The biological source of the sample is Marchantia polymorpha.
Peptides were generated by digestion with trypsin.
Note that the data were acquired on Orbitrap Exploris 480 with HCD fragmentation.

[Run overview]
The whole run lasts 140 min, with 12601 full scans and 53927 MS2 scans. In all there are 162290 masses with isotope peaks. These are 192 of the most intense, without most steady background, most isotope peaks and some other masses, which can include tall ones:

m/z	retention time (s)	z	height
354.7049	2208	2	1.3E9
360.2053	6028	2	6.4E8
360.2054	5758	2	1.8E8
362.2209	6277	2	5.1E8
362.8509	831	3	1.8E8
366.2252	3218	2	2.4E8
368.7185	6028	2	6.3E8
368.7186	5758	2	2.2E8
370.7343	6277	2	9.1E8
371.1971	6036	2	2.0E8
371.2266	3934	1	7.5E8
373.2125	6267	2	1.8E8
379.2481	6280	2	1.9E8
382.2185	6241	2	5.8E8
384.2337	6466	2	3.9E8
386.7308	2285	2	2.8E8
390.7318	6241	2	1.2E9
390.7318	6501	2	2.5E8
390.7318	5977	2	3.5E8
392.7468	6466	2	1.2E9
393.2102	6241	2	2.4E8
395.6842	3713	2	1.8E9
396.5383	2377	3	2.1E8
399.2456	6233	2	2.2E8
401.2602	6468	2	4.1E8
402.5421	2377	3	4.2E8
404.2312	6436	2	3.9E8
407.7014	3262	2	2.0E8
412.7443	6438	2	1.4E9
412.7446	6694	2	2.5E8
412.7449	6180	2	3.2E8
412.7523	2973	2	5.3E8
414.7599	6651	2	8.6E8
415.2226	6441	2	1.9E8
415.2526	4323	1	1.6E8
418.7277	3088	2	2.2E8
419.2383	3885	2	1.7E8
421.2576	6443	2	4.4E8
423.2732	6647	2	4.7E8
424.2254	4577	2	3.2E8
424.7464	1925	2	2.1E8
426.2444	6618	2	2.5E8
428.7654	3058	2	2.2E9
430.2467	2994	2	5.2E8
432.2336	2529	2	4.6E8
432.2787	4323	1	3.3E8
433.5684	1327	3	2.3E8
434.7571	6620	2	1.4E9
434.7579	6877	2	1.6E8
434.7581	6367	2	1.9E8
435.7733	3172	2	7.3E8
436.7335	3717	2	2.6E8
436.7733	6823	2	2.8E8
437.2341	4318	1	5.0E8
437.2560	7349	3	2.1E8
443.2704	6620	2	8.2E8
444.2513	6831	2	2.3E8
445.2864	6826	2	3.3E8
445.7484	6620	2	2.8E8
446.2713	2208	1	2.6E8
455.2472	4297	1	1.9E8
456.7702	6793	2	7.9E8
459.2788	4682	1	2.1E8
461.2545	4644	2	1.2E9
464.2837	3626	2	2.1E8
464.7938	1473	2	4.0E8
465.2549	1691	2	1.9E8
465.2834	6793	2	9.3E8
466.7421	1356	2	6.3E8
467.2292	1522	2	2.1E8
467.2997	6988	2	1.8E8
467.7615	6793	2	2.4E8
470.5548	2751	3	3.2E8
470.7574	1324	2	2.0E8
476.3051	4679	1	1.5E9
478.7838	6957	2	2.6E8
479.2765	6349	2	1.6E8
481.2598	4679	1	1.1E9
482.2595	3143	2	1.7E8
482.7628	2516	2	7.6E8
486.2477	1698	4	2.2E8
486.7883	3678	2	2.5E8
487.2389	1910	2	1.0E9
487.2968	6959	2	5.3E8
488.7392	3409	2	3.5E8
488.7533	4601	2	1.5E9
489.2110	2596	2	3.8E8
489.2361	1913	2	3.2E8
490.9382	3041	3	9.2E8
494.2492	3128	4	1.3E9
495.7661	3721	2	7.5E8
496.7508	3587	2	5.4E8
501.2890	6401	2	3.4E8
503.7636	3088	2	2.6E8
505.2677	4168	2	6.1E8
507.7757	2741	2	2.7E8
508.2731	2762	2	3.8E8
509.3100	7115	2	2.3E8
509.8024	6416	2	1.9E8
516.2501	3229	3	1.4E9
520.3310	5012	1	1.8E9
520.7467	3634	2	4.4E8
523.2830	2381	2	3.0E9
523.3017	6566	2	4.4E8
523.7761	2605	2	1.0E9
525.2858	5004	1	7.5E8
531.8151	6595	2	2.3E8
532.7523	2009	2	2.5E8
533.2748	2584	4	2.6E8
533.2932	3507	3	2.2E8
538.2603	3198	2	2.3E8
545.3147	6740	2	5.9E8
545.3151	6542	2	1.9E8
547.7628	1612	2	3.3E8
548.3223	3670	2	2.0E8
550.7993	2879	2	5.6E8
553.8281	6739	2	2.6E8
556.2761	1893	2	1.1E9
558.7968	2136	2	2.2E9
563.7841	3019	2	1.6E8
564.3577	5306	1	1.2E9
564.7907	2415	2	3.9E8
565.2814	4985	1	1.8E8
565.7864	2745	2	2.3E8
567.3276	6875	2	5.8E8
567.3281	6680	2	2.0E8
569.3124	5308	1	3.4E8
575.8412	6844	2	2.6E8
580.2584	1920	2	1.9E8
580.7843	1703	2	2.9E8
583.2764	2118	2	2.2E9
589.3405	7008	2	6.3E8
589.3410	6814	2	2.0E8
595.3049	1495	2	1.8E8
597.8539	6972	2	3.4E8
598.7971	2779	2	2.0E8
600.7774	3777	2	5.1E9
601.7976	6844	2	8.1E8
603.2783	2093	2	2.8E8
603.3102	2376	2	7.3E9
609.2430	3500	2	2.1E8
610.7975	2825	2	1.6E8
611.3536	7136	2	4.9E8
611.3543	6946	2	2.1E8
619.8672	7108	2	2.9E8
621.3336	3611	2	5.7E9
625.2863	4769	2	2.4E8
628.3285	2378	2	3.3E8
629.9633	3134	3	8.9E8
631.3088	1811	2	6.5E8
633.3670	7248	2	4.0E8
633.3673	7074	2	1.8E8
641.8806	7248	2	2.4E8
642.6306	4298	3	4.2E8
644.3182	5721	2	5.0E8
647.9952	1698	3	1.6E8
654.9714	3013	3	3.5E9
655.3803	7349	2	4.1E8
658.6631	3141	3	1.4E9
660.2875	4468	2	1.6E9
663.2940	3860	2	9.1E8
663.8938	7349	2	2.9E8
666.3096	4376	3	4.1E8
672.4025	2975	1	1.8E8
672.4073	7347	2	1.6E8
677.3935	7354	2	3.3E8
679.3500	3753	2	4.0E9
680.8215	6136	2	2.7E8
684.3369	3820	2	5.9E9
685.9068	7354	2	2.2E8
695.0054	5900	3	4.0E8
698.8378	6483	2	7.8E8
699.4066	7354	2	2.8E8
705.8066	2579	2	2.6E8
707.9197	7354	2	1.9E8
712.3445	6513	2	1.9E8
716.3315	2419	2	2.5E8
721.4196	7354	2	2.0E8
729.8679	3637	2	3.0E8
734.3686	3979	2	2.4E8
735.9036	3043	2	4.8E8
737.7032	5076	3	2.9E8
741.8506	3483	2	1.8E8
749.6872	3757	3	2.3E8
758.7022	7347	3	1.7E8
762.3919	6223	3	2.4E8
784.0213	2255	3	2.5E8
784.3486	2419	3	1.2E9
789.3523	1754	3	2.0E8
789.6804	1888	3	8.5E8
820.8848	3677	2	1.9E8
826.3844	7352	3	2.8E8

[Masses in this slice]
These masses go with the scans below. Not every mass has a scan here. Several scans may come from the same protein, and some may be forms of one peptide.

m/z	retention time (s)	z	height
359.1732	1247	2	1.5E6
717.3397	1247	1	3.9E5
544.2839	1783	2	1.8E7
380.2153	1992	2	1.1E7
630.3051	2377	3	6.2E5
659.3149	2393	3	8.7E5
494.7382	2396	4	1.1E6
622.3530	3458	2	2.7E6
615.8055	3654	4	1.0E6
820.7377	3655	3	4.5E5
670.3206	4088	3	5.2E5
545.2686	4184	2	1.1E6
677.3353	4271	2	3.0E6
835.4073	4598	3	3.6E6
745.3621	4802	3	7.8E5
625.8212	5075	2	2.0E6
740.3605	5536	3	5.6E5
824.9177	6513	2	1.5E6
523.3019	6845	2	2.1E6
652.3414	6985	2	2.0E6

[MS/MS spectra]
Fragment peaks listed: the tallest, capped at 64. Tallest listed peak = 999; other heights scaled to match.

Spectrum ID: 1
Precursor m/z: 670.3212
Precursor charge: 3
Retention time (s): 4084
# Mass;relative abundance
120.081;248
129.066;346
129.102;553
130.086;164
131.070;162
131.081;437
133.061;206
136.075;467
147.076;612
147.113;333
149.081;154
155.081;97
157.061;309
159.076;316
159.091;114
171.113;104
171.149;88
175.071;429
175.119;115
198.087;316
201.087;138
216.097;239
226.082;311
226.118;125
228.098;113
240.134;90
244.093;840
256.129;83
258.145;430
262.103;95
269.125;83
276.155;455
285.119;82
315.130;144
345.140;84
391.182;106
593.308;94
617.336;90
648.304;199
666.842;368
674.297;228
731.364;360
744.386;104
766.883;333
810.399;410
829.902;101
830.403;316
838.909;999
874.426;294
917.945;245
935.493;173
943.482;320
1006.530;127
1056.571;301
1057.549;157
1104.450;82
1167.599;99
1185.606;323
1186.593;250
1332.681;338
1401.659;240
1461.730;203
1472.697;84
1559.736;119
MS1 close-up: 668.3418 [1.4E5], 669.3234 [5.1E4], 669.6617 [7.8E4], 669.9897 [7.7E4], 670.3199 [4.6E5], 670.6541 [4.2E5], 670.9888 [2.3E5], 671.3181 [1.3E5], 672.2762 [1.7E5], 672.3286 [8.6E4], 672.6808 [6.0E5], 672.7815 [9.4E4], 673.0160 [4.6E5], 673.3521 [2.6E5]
Likeliest peptide: SSSAGSAEFEIIRGPEDEK
P(correct): 99%
Source protein: Uncharacterized protein (MARPO_0081s0068, A0A2R6WKH0)
Annotation: 838.909 (y15++) | 244.093 (b3-H2O) | 147.076 (a2) | 129.102 (y1-H2O) | 276.155 (y2) | 131.081 (int SA-CO) | 258.145 (y2-H2O) | 175.071 (b2) | 810.399 (y14++) | 666.842 (y11++) | 731.364 (y12++) | 129.066 (int AG) | 1332.681 (y11) | 147.113 (y1) | 766.883 (y13++) | 1185.606 (y10) | 943.482 (y8) | 159.076 (int SA) | 198.087 (int SAG-H2O) | 830.403 (y7) | 157.061 (b2-H2O) | 1056.571 (y9) | 874.426 (y16++) | 120.081 (Imm-F) | 917.945 (y17++) | 216.097 (int SAG) | 674.297 (y6) | 1461.730 (y12) | 130.086 (y1-NH3) | 315.130 (b4-H2O) | 201.087 (int AE) | 391.182 (y3) | 829.902 (y15-H2O++) | 1167.599 (y10-H2O) | 155.081 (int GP) | 262.103 (b3) | 593.308 (y10++) | 1472.697 (b15-NH3) | 345.140 (int GSAE)

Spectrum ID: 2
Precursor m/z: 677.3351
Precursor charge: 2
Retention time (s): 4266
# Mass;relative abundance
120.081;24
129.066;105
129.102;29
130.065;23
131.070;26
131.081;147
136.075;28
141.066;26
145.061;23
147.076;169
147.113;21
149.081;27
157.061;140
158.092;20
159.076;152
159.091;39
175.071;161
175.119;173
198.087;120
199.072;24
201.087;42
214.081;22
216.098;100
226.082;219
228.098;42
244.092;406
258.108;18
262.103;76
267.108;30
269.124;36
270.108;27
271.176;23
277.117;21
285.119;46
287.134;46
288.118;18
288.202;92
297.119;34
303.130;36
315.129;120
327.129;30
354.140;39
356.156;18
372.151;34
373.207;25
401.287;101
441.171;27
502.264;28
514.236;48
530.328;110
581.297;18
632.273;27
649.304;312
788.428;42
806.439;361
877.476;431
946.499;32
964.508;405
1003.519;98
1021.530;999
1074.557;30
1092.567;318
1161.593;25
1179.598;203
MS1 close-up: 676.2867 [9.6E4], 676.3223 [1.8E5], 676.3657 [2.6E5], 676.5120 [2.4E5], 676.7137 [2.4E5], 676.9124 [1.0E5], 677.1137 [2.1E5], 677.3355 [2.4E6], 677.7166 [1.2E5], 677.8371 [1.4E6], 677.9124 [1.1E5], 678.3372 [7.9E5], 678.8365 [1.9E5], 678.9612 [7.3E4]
Compared with scan 1, this peptide measures about 655.29 Da lighter. The peaks in common include that scan's b2 and b3. Moved by the same mass: that scan's y7 to 175.119 (y1 here), y8 to 288.202 (y2 here), y9 to 401.287 (y3 here), y10 to 530.328 (y4 here), y12 to 806.439 (y6 here).
Likeliest peptide: SSSAGSAEFEIIR
P(correct): 99%
Source protein: Uncharacterized protein (MARPO_0081s0068, A0A2R6WKH0)
Annotation: 1021.530 (y9) | 877.476 (y7) | 244.092 (b3-H2O) | 964.508 (y8) | 806.439 (y6) | 1092.567 (y10) | 1179.598 (y11) | 175.119 (y1) | 147.076 (a2) | 175.071 (b2) | 159.076 (int SA) | 131.081 (int SA-CO) | 157.061 (b2-H2O) | 198.087 (int SAG-H2O) | 315.129 (b4-H2O) | 530.328 (y4) | 129.066 (int AG) | 401.287 (y3) | 216.098 (int SAG) | 1003.519 (y9-H2O) | 288.202 (y2) | 262.103 (b3) | 287.134 (int AGSA) | 788.428 (y6-H2O) | 201.087 (int AE) | 303.130 (int SSAG) | 372.151 (b5-H2O) | 946.499 (y8-H2O) | 1074.557 (y10-H2O) | 502.264 (y9-H2O++) | 270.108 (int SAE-H2O) | 141.066 (int SA-H2O) | 1161.593 (y11-H2O) | 120.081 (Imm-F) | 271.176 (y2-NH3) | 145.061 (int GS) | 277.117 (int EF) | 158.092 (y1-NH3) | 581.297 (y11-H2O++) | 288.118 (int SAE)

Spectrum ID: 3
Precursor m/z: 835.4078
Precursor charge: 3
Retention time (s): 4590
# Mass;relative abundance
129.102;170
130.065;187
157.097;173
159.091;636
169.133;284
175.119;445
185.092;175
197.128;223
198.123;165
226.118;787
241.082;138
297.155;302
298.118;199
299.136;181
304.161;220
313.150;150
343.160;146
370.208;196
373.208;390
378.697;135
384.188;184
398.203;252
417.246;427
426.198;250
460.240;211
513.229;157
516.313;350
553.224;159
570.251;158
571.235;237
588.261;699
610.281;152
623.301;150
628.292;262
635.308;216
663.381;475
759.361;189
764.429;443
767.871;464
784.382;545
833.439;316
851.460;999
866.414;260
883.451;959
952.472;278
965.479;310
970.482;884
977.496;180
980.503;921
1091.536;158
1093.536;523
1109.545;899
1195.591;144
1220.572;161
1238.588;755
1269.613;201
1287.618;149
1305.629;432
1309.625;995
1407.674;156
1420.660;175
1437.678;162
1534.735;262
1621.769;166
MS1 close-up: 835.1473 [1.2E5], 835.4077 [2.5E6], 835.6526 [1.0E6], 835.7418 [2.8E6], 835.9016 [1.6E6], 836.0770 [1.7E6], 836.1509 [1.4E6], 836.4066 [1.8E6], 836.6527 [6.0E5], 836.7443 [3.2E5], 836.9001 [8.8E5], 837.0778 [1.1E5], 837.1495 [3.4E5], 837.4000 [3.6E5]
Likeliest peptide: KEDSQPVVSPQAEEESTFVLER
P(correct): 99%
Source protein: Uncharacterized protein (MARPO_0081s0068, A0A2R6WKH0)
Annotation: 851.460 (y7) | 1309.625 (y11) | 883.451 (b8) | 980.503 (y8) | 1109.545 (y9) | 970.482 (b9) | 226.118 (int QP) | 1238.588 (y10) | 588.261 (b5) | 784.382 (b7) | 663.381 (y5) | 767.871 (y13++) | 175.119 (y1) | 764.429 (y6) | 417.246 (y3) | 516.313 (y4) | 297.155 (int PQA) | 169.133 (int PV-CO) | 952.472 (b9-H2O) | 1534.735 (y13) | 426.198 (int PQAE) | 571.235 (b5-NH3) | 197.128 (int PV) | 304.161 (y2) | 759.361 (y13-NH3++) | 384.188 (int SPQA) | 1420.660 (y12-NH3) | 185.092 (int SP) | 157.097 (int SP-CO) | 1621.769 (y14) | 198.123 (int QP-CO) | 1437.678 (y12) | 1220.572 (y10-H2O) | 570.251 (b5-H2O) | 1091.536 (y9-H2O) | 313.150 (int SQP) | 343.160 (b6++) | 1195.591 (b11)

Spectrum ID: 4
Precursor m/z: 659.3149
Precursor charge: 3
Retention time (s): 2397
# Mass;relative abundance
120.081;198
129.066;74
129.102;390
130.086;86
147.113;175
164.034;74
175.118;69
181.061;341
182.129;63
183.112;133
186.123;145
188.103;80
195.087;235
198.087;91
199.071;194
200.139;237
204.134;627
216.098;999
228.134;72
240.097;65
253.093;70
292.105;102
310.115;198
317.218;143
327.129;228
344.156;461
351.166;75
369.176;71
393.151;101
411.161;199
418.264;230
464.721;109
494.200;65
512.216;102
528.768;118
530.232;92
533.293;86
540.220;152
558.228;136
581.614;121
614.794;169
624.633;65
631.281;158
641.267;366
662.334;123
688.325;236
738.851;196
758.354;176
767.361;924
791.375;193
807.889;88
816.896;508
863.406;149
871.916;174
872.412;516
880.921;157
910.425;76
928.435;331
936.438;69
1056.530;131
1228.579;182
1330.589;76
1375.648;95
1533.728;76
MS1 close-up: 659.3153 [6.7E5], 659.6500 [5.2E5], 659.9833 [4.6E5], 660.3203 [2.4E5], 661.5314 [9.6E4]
Likeliest peptide: SQQVGTFGDKHEEDTLGK
P(correct): 99%
Source protein: Uncharacterized protein (MARPO_0081s0068, A0A2R6WKH0)
Annotation: 216.098 (b2) | 767.361 (y14++) | 204.134 (y2) | 872.412 (y16-NH3++) | 816.896 (y15++) | 344.156 (b3) | 129.102 (y1-H2O) | 928.435 (y8) | 200.139 (int QV-CO) | 688.325 (y12++) | 418.264 (y4) | 327.129 (b3-NH3) | 120.081 (Imm-F) | 738.851 (y13++) | 199.071 (b2-NH3) | 791.375 (y7) | 1228.579 (y11) | 758.354 (y14-H2O++) | 147.113 (y1) | 871.916 (y16-H2O++) | 614.794 (y11++) | 880.921 (y16++) | 186.123 (y2-H2O) | 317.218 (y3) | 1056.530 (y9) | 662.334 (y6) | 528.768 (y9++) | 464.721 (y8++) | 1375.648 (y12) | 198.087 (b2-H2O) | 807.889 (y15-H2O++) | 130.086 (y1-NH3) | 533.293 (y5) | 188.103 (a2) | 910.425 (y8-H2O) | 1533.728 (y14) | 228.134 (int QV) | 936.438 (y17-NH3++)

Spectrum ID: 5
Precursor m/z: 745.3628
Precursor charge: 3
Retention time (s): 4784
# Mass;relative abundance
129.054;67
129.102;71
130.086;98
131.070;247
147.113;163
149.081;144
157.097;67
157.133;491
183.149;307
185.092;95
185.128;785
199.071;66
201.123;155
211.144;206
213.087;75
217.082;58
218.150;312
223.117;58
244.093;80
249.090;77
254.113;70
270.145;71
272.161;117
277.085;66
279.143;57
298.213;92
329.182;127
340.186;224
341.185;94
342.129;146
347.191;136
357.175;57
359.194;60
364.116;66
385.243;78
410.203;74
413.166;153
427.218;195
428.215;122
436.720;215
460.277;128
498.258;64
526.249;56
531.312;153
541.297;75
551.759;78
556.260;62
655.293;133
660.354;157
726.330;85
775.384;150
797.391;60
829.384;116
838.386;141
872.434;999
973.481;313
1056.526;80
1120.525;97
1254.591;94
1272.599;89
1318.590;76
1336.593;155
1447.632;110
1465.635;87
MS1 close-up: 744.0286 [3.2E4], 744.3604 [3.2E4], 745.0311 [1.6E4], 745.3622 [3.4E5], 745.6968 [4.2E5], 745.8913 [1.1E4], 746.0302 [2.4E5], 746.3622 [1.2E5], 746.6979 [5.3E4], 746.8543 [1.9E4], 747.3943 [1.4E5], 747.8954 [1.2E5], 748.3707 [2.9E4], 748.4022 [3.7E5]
Likeliest peptide: IAISSSPIESEM[Oxidation]TPDEALEAK
P(correct): 99%
Source protein: Uncharacterized protein (MARPO_0081s0068, A0A2R6WKH0)
Annotation: 872.434 (y8) | 185.128 (b2) | 157.133 (a2) | 973.481 (y9) | 218.150 (y2) | 183.149 (int PI-CO) | 340.186 (int PIE) | 436.720 (y8++) | 211.144 (int PI) | 427.218 (int SPIE) | 147.113 (y1) | 660.354 (y6) | 1336.593 (y12) | 201.123 (y2-NH3) | 531.312 (y5) | 413.166 (int PDEA) | 775.384 (y7) | 342.129 (int PDE) | 838.386 (y15++) | 347.191 (y3) | 655.293 (int PDEALE) | 460.277 (y4) | 329.182 (y3-H2O) | 272.161 (int AIS) | 829.384 (y15-H2O++) | 1447.632 (y13-H2O) | 130.086 (y1-NH3) | 1120.525 (y10) | 185.092 (int SP) | 298.213 (b3) | 1272.599 (y12-CH4SO) | 1465.635 (y13) | 1056.526 (y10-CH4SO) | 385.243 (b4) | 551.759 (y10-H2O++) | 249.090 (int M[Oxidation]T) | 1318.590 (y12-H2O) | 541.297 (b6-H2O) | 213.087 (int PD) | 129.102 (y1-H2O) | 157.097 (int SP-CO) | 364.116 (int SEM[Oxidation]) | 199.071 (int ES-H2O) | 277.085 (int EM[Oxidation]) | 556.260 (int PIESE) | 359.194 (int AISS) | 217.082 (int ES) | 526.249 (int PDEAL)

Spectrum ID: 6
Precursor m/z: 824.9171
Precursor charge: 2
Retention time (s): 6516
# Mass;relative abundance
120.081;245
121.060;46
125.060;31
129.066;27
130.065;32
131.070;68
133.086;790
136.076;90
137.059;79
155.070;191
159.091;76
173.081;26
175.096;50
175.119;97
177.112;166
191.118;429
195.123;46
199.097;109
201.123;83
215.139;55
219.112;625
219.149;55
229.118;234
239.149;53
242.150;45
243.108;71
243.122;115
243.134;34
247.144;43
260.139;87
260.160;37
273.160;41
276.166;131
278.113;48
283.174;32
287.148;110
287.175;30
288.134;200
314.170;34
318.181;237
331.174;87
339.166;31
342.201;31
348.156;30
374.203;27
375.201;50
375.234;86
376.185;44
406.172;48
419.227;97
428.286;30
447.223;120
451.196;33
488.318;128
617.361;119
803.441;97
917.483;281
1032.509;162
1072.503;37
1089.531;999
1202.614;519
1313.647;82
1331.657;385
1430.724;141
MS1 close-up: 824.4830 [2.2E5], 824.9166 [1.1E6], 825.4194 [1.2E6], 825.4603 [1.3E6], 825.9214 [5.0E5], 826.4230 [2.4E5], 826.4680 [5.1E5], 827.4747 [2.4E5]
Likeliest peptide: AFVELGDNWELVTR
P(correct): 99%
Source protein: Uncharacterized protein (MARPO_0081s0068, A0A2R6WKH0)
Annotation: 1089.531 (y9) | 219.112 (b2) | 1202.614 (y10) | 191.118 (a2) | 1331.657 (y11) | 917.483 (y7) | 120.081 (Imm-F) | 318.181 (b3) | 229.118 (int VE) | 1032.509 (y8) | 1430.724 (y12) | 276.166 (y2) | 488.318 (y4) | 447.223 (b4) | 617.361 (y5) | 803.441 (y6) | 419.227 (a4) | 175.119 (y1) | 375.234 (y3) | 201.123 (int VT) | 1313.647 (y11-H2O) | 159.091 (Imm-W) | 215.139 (int EL-CO) | 219.149 (int FV-CO) | 376.185 (int FVE) | 247.144 (int FV) | 1072.503 (y9-NH3) | 243.134 (int EL) | 342.201 (int VEL)

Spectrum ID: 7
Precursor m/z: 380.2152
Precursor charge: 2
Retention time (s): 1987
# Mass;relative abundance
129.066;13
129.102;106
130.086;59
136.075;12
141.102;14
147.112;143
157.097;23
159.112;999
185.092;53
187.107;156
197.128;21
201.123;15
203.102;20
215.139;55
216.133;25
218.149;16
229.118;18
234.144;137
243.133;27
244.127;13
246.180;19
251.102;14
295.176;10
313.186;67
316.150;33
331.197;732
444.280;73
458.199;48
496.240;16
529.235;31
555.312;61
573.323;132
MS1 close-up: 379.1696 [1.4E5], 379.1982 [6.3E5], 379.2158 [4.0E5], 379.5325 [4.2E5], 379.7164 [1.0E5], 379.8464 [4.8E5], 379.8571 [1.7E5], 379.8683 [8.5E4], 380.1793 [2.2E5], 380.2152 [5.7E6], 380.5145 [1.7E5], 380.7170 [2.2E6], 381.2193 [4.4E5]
Likeliest peptide: SVEIPSK
P(correct): 99%
Source protein: Uncharacterized protein (MARPO_0081s0068, A0A2R6WKH0)
Annotation: 159.112 (a2) | 331.197 (y3) | 187.107 (b2) | 147.112 (y1) | 234.144 (y2) | 573.323 (y5) | 129.102 (y1-H2O) | 444.280 (y4) | 313.186 (y3-H2O) | 555.312 (y5-H2O) | 130.086 (y1-NH3) | 215.139 (int EI-CO) | 185.092 (int PS) | 316.150 (b3) | 243.133 (int EI) | 216.133 (y2-H2O) | 157.097 (int PS-CO) | 229.118 (int VE) | 201.123 (int VE-CO)

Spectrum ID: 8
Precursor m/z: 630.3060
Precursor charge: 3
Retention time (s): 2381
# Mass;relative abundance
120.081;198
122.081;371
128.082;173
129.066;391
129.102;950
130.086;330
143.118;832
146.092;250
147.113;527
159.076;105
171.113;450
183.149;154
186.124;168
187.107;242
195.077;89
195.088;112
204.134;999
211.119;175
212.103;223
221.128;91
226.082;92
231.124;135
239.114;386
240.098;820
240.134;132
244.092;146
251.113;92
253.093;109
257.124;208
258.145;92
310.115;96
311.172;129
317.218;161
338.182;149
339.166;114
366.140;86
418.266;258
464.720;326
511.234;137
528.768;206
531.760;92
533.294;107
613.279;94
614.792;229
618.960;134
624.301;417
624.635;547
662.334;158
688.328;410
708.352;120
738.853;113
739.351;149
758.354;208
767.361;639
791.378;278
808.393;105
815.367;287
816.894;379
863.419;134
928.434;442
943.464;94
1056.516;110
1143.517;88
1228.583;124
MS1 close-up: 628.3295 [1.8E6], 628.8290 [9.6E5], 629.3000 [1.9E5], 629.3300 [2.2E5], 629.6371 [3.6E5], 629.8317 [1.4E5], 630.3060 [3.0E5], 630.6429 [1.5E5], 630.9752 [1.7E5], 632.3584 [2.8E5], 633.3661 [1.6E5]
Against scan 4, the neutral mass is about 87.03 Da lighter. Recurring here: scan 4's y8++, y9++, y11, y11++, y12++, y13++, y14++ and y15++. Moved by the same mass: scan 4's b3 to 257.124 (b2 here).
Likeliest peptide: QQVGTFGDKHEEDTLGK
P(correct): 99%
Source protein: Uncharacterized protein (MARPO_0081s0068, A0A2R6WKH0)
Annotation: 204.134 (y2) | 129.102 (y1-H2O) | 143.118 (int LG-CO) | 240.098 (b2-NH3) | 767.361 (y14++) | 624.635 (precursor-NH3+++) | 147.113 (y1) | 171.113 (int LG) | 928.434 (y8) | 624.301 (precursor-H2O+++) | 688.328 (y12++) | 239.114 (b2-H2O) | 816.894 (y15++) | 130.086 (y1-NH3) | 464.720 (y8++) | 815.367 (b8-H2O) | 791.378 (y7) | 418.266 (y4) | 187.107 (y2-NH3) | 614.792 (y11++) | 257.124 (b2) | 758.354 (y14-H2O++) | 528.768 (y9++) | 120.081 (Imm-F) | 186.124 (y2-H2O) | 317.218 (y3) | 662.334 (y6) | 739.351 (y13++ iso1) | 338.182 (b3-H2O) | 1228.583 (y11) | 339.166 (b3-NH3) | 738.853 (y13++) | 533.294 (y5) | 159.076 (int GT) | 943.464 (b9-H2O) | 258.145 (y5-H2O++)

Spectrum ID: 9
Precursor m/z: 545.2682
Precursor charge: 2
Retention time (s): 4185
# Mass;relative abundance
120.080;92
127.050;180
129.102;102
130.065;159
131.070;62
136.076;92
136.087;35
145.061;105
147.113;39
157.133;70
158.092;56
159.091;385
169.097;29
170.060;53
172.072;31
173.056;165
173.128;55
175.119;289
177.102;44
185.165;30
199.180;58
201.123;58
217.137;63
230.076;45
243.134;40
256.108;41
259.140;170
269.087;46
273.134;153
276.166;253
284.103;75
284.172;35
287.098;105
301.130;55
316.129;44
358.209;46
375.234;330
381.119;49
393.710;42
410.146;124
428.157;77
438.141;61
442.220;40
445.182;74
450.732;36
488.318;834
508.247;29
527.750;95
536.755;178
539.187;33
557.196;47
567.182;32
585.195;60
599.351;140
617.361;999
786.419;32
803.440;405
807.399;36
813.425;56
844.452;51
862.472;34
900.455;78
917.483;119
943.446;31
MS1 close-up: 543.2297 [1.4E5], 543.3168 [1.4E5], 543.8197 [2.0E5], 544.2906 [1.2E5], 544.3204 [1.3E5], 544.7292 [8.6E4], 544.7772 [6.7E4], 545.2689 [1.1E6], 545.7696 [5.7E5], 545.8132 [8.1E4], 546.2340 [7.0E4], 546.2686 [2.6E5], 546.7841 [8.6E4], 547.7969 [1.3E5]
Compared with scan 6, the neutral mass is about 559.30 Da lighter. The peaks in common include scan 6's y1, y2, y3, y4, y5, y6 and y7.
Likeliest peptide: GDNWELVTR
P(correct): 99%
Source protein: Uncharacterized protein (MARPO_0081s0068, A0A2R6WKH0)
Annotation: 617.361 (y5) | 488.318 (y4) | 803.440 (y6) | 159.091 (Imm-W) | 375.234 (y3) | 175.119 (y1) | 276.166 (y2) | 536.755 (precursor-NH3++) | 259.140 (y2-NH3) | 173.056 (b2) | 273.134 (int NW-CO) | 599.351 (y5-H2O) | 917.483 (y7) | 287.098 (b3) | 145.061 (a2) | 900.455 (y7-NH3) | 585.195 (b5-NH3) | 201.123 (int VT) | 158.092 (y1-NH3) | 173.128 (int VT-CO) | 301.130 (int NW) | 269.087 (b3-H2O) | 358.209 (y3-NH3) | 230.076 (int DN) | 316.129 (int WE) | 393.710 (y6-NH3++) | 243.134 (int EL) | 450.732 (y7-NH3++) | 786.419 (y6-NH3) | 508.247 (y8-NH3++)

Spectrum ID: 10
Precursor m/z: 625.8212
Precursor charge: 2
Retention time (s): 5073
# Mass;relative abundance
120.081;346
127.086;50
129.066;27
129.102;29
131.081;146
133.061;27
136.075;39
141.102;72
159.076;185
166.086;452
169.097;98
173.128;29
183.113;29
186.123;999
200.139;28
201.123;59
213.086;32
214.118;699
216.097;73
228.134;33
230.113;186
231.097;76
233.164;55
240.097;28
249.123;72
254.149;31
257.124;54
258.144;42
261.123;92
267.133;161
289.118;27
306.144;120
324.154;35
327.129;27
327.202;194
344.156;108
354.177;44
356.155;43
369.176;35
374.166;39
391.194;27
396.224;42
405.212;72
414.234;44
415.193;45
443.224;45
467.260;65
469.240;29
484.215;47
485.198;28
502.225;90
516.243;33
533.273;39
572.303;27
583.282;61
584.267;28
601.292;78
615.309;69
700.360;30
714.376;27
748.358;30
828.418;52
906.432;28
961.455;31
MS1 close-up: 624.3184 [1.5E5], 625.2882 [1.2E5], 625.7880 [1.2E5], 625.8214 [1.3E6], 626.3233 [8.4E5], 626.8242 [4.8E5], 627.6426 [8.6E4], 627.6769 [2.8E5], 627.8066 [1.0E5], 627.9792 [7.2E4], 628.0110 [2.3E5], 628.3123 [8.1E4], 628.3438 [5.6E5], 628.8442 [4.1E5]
Likeliest peptide: NVISASQQVGTF
P(correct): 99%
Source protein: Uncharacterized protein (MARPO_0081s0068, A0A2R6WKH0)
Annotation: 186.123 (a2) | 214.118 (b2) | 166.086 (y1) | 120.081 (Imm-F) | 327.202 (b3) | 159.076 (int SA) | 267.133 (y2) | 131.081 (int SA-CO) | 306.144 (y3-H2O) | 344.156 (int SQQ) | 216.097 (int SQ) | 249.123 (y2-H2O) | 405.212 (y4-H2O) | 467.260 (b5-H2O) | 201.123 (int IS) | 257.124 (int QQ) | 828.418 (b8) | 443.224 (int SQQV) | 415.193 (int ASQQ) | 414.234 (b4) | 396.224 (b4-H2O) | 258.144 (int VGT) | 374.166 (int SASQ) | 533.273 (y5-H2O) | 324.154 (y3) | 228.134 (int QV) | 700.360 (b7) | 748.358 (y7-H2O) | 173.128 (int IS-CO) | 183.113 (int IS-H2O) | 200.139 (int QV-CO) | 906.432 (y9-H2O) | 572.303 (b6)

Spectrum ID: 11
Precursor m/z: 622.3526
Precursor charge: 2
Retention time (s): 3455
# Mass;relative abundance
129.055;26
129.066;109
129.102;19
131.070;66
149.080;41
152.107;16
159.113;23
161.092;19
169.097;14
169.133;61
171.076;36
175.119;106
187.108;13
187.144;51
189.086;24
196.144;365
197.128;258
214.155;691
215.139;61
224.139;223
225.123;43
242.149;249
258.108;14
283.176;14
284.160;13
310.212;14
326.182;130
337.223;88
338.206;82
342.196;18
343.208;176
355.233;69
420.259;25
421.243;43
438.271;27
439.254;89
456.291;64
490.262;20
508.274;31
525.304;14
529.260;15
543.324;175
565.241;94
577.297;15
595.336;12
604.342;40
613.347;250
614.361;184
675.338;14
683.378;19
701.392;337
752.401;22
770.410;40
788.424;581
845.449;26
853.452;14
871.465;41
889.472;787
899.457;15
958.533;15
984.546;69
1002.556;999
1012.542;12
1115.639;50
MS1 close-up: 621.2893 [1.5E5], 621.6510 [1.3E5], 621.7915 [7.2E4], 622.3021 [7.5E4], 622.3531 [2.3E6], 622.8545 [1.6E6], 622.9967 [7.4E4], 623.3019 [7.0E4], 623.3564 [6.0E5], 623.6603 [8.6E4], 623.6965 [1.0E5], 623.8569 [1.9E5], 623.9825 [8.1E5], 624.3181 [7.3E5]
Likeliest peptide: QILTSSASLPAR
P(correct): 99%
Source protein: Uncharacterized protein (MARPO_0081s0068, A0A2R6WKH0)
Annotation: 1002.556 (y10) | 889.472 (y9) | 214.155 (a2) | 197.128 (int LT-H2O) | 613.347 (precursor-H2O++) | 242.149 (b2) | 224.139 (b2-H2O) | 614.361 (y6) | 343.208 (y3) | 326.182 (y3-NH3) | 175.119 (y1) | 439.254 (b4-NH3) | 337.223 (b3-H2O) | 338.206 (b3-NH3) | 984.546 (y10-H2O) | 355.233 (b3) | 456.291 (y4) | 215.139 (int LT) | 187.144 (int LT-CO) | 1115.639 (y11) | 225.123 (b2-NH3) | 871.465 (y9-H2O) | 770.410 (b8-H2O) | 171.076 (int TS-H2O) | 438.271 (b4-H2O) | 189.086 (int TS) | 161.092 (int TS-CO) | 342.196 (y7-H2O++) | 169.097 (int PA) | 525.304 (b5-H2O)

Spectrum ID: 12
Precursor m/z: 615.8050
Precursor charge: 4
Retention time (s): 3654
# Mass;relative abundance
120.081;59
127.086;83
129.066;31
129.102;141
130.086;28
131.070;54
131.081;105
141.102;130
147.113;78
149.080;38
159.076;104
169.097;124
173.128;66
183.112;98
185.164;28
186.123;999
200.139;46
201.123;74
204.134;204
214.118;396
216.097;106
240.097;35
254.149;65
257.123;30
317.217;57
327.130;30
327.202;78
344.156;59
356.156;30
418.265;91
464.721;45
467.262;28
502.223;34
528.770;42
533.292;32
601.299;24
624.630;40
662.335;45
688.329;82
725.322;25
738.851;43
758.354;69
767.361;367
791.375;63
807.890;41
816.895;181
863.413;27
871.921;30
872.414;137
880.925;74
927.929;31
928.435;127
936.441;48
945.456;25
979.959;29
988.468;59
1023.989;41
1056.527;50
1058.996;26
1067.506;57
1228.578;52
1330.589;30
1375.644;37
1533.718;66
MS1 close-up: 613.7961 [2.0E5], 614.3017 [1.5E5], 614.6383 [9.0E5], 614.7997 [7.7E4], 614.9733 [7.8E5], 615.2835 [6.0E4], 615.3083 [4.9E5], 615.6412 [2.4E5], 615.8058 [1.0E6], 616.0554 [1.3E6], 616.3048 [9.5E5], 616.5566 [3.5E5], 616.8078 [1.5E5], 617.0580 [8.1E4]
Relative to scan 4, this peptide measures about 484.27 Da heavier. The peaks in common include that scan's y11, y12, y12++, y13++, y14, y14++, y15++ and y16++.
Likeliest peptide: NVISASQQVGTFGDKHEEDTLGK
P(correct): 99%
Source protein: Uncharacterized protein (MARPO_0081s0068, A0A2R6WKH0)
Annotation: 186.123 (a2) | 214.118 (b2) | 767.361 (y14++) | 204.134 (y2) | 816.895 (y15++) | 129.102 (y1-H2O) | 872.414 (y16-NH3++) | 928.435 (y8) | 216.097 (int SQ) | 131.081 (int SA-CO) | 159.076 (int SA) | 418.265 (y4) | 688.329 (y12++) | 147.113 (y1) | 327.202 (b3) | 201.123 (y4-NH3++) | 880.925 (y16++) | 758.354 (y14-H2O++) | 1533.718 (y14) | 791.375 (y7) | 988.468 (y18++) | 120.081 (Imm-F) | 344.156 (int SQQ) | 1067.506 (y20++) | 317.217 (y3) | 1228.578 (y11) | 1056.527 (y9) | 936.441 (y17-NH3++) | 662.335 (y6) | 464.721 (y8++) | 738.851 (y13++) | 528.770 (y9++) | 807.890 (y15-H2O++) | 1023.989 (y19++) | 1375.644 (y12) | 533.292 (y5) | 257.123 (int QQ) | 871.921 (y16-H2O++) | 979.959 (y18-NH3++) | 467.262 (b5-H2O) | 130.086 (y1-NH3) | 1058.996 (y20-NH3++)

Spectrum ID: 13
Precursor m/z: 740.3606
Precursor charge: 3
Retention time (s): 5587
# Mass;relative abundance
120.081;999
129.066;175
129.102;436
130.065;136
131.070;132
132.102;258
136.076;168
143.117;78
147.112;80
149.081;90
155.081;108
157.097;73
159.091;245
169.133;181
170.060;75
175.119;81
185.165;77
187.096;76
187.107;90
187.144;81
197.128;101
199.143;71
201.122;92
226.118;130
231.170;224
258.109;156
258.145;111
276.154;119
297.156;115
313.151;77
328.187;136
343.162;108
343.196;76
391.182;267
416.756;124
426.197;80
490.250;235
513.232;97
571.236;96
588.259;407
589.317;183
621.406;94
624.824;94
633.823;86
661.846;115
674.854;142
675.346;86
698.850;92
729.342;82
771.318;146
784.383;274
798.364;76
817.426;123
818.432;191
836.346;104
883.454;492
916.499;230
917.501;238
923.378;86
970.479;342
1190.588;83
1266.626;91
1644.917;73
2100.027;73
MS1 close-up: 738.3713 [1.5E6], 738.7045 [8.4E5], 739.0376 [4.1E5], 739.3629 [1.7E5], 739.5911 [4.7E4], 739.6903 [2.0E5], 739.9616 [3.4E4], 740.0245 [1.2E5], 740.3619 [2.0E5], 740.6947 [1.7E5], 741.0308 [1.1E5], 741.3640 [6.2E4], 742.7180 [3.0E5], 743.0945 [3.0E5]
Relative to scan 3, the neutral mass is about 285.14 Da lighter. Shared peaks include that scan's b5, b6++, b7, b8 and b9. Moved by the same mass: scan 3's y3 to 132.102 (y1 here), y4 to 231.170 (y2 here).
Likeliest peptide: KEDSQPVVSPQAEEESTFVL
P(correct): 90%
Source protein: Uncharacterized protein (MARPO_0081s0068, A0A2R6WKH0)
Annotation: 120.081 (Imm-F) | 883.454 (b8) | 588.259 (b5) | 970.479 (b9) | 784.383 (b7) | 132.102 (y1) | 231.170 (y2) | 297.156 (int PQA) | 258.145 (b2) | 343.162 (b6++) | 571.236 (b5-NH3) | 1266.626 (b12) | 633.823 (b12++) | 426.197 (int PQAE) | 313.151 (int SQP)

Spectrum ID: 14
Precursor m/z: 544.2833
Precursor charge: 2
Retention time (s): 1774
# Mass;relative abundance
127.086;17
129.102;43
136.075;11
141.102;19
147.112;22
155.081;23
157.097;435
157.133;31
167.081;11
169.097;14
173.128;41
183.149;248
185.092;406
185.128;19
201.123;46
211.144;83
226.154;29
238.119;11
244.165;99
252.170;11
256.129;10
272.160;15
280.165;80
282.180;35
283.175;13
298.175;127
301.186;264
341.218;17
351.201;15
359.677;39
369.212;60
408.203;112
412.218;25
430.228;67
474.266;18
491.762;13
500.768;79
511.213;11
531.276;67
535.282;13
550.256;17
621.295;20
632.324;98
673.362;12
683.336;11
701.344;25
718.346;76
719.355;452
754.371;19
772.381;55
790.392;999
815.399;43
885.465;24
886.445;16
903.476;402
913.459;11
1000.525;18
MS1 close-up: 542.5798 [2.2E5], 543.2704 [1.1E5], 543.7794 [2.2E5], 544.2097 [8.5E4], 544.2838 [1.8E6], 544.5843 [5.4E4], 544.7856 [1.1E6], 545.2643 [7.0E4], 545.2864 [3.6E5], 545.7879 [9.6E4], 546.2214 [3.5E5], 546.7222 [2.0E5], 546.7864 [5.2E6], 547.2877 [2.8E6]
Likeliest peptide: SPIASTTEGPK
P(correct): 99%
Source protein: Uncharacterized protein (MARPO_0081s0068, A0A2R6WKH0)
Annotation: 790.392 (y8) | 719.355 (y7) | 157.097 (a2) | 185.092 (b2) | 903.476 (y9) | 301.186 (y3) | 183.149 (int PI-CO) | 298.175 (b3) | 244.165 (y2) | 632.324 (y6) | 211.144 (int PI) | 280.165 (b3-H2O) | 500.768 (y10++) | 430.228 (y4) | 531.276 (y5) | 369.212 (b4) | 772.381 (y8-H2O) | 129.102 (y1-H2O) | 282.180 (int PIA) | 157.133 (int IA-CO) | 226.154 (y2-H2O) | 412.218 (y4-H2O) | 701.344 (y7-H2O) | 885.465 (y9-H2O) | 155.081 (int GP) | 147.112 (y1) | 185.128 (int IA) | 1000.525 (y10) | 341.218 (a4) | 127.086 (int GP-CO) | 886.445 (y9-NH3) | 351.201 (b4-H2O) | 272.160 (int IAS) | 535.282 (precursor-H2O++) | 283.175 (y3-H2O) | 491.762 (y10-H2O++) | 167.081 (b2-H2O)

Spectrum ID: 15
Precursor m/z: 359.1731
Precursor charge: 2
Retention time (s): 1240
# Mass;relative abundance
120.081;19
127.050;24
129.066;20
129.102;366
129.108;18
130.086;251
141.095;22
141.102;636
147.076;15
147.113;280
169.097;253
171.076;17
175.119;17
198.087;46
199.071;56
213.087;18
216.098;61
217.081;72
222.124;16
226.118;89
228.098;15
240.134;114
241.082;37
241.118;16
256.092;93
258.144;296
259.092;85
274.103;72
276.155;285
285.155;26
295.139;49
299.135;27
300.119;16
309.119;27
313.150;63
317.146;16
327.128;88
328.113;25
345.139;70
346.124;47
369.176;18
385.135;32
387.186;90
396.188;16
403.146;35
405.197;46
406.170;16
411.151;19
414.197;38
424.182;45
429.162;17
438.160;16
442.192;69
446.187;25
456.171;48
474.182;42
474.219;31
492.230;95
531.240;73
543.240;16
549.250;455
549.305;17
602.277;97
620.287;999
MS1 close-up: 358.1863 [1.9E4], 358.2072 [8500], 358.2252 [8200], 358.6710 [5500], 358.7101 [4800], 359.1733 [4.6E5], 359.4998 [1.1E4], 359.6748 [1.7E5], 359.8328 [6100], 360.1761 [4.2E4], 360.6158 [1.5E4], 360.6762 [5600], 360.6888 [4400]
Likeliest peptide: PAGSEEK
P(correct): 99%
Source protein: Uncharacterized protein (MARPO_0081s0068, A0A2R6WKH0)
Annotation: 620.287 (y6) | 141.102 (a2) | 549.250 (y5) | 129.102 (y1-H2O) | 258.144 (y2-H2O) | 276.155 (y2) | 147.113 (y1) | 169.097 (b2) | 130.086 (y1-NH3) | 602.277 (y6-H2O) | 492.230 (y4) | 256.092 (int GSE-H2O) | 387.186 (y3-H2O) | 226.118 (b3) | 259.092 (int EE) | 531.240 (y5-H2O) | 274.103 (int GSE) | 217.081 (int SE) | 345.139 (int AGSE) | 442.192 (b5) | 313.150 (b4) | 216.098 (int AGS) | 199.071 (int SE-H2O) | 295.139 (b4-H2O) | 346.124 (int SEE) | 405.197 (y3) | 198.087 (int AGS-H2O) | 424.182 (b5-H2O) | 414.197 (a5) | 241.082 (int EE-H2O) | 403.146 (int GSEE) | 474.219 (y4-H2O) | 285.155 (a4) | 328.113 (int SEE-H2O) | 129.066 (int AG)

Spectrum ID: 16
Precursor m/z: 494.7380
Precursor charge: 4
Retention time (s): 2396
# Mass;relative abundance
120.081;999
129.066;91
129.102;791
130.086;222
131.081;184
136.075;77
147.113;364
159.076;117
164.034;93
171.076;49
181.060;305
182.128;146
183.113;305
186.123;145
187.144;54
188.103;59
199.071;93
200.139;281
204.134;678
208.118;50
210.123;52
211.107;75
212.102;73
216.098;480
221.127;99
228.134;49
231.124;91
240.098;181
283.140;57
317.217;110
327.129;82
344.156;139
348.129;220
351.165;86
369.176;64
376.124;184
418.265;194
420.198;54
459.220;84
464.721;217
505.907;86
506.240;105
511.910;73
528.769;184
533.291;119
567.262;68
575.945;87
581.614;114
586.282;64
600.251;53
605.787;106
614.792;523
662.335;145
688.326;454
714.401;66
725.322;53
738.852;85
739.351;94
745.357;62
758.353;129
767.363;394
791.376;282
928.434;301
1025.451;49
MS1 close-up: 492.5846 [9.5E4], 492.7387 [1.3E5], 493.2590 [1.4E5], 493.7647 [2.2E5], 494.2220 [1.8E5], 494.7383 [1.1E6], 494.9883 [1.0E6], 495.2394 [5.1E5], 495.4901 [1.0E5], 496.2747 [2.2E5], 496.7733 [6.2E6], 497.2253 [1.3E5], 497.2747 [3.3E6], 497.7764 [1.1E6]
Same neutral mass as scan 4, in a different charge state and at about the same time. The peaks in common include that scan's y7, y8, y8++, y9++, y11++, y12++, y13++ and y14++.
Likeliest peptide: SQQVGTFGDKHEEDTLGK
P(correct): 99%
Source protein: Uncharacterized protein (MARPO_0081s0068, A0A2R6WKH0)
Annotation: 120.081 (Imm-F) | 129.102 (y1-H2O) | 204.134 (y2) | 614.792 (y11++) | 216.098 (b2) | 688.326 (y12++) | 767.363 (y14++) | 147.113 (y1) | 928.434 (y8) | 791.376 (y7) | 200.139 (int QV-CO) | 130.086 (y1-NH3) | 464.721 (y8++) | 418.265 (y4) | 528.769 (y9++) | 131.081 (int GT-CO) | 186.123 (y2-H2O) | 662.335 (y6) | 344.156 (b3) | 758.353 (y14-H2O++) | 533.291 (y5) | 159.076 (int GT) | 317.217 (y3) | 605.787 (y11-H2O++) | 739.351 (y13++ iso1) | 199.071 (b2-NH3) | 738.852 (y13++) | 459.220 (y12+++) | 327.129 (b3-NH3) | 511.910 (y14+++) | 586.282 (y10++) | 188.103 (a2) | 228.134 (int QV)

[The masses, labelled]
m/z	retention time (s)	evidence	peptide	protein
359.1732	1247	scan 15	PAGSEEK	Uncharacterized protein (A0A2R6WKH0)
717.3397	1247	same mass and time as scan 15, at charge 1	PAGSEEK	Uncharacterized protein (A0A2R6WKH0)
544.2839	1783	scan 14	SPIASTTEGPK	Uncharacterized protein (A0A2R6WKH0)
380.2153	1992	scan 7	SVEIPSK	Uncharacterized protein (A0A2R6WKH0)
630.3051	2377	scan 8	QQVGTFGDKHEEDTLGK	Uncharacterized protein (A0A2R6WKH0)
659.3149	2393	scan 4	SQQVGTFGDKHEEDTLGK	Uncharacterized protein (A0A2R6WKH0)
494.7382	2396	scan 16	SQQVGTFGDKHEEDTLGK	Uncharacterized protein (A0A2R6WKH0)
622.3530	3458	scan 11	QILTSSASLPAR	Uncharacterized protein (A0A2R6WKH0)
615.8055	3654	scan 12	NVISASQQVGTFGDKHEEDTLGK	Uncharacterized protein (A0A2R6WKH0)
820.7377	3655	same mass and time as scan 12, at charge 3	NVISASQQVGTFGDKHEEDTLGK	Uncharacterized protein (A0A2R6WKH0)
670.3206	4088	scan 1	SSSAGSAEFEIIRGPEDEK	Uncharacterized protein (A0A2R6WKH0)
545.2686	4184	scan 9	GDNWELVTR	Uncharacterized protein (A0A2R6WKH0)
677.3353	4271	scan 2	SSSAGSAEFEIIR	Uncharacterized protein (A0A2R6WKH0)
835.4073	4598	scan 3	KEDSQPVVSPQAEEESTFVLER	Uncharacterized protein (A0A2R6WKH0)
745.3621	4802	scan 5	IAISSSPIESEM[Oxidation]TPDEALEAK	Uncharacterized protein (A0A2R6WKH0)
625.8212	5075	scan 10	NVISASQQVGTF	Uncharacterized protein (A0A2R6WKH0)
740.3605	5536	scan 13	KEDSQPVVSPQAEEESTFVL	Uncharacterized protein (A0A2R6WKH0)
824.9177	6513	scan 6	AFVELGDNWELVTR	Uncharacterized protein (A0A2R6WKH0)
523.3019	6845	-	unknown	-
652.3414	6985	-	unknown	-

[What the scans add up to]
- Scans 1, 2, 3, 4, 5, 6, 7, 8, 9, 10, 11, 12, 13, 14, 15 and 16: 15 peptides of Uncharacterized protein (MARPO_0081s0068, A0A2R6WKH0). These scans cover residues 159-170, 191-211, 221-234, 245-266, 348-389, 446-456, 464-470 and 530-536 of its 9934 residues.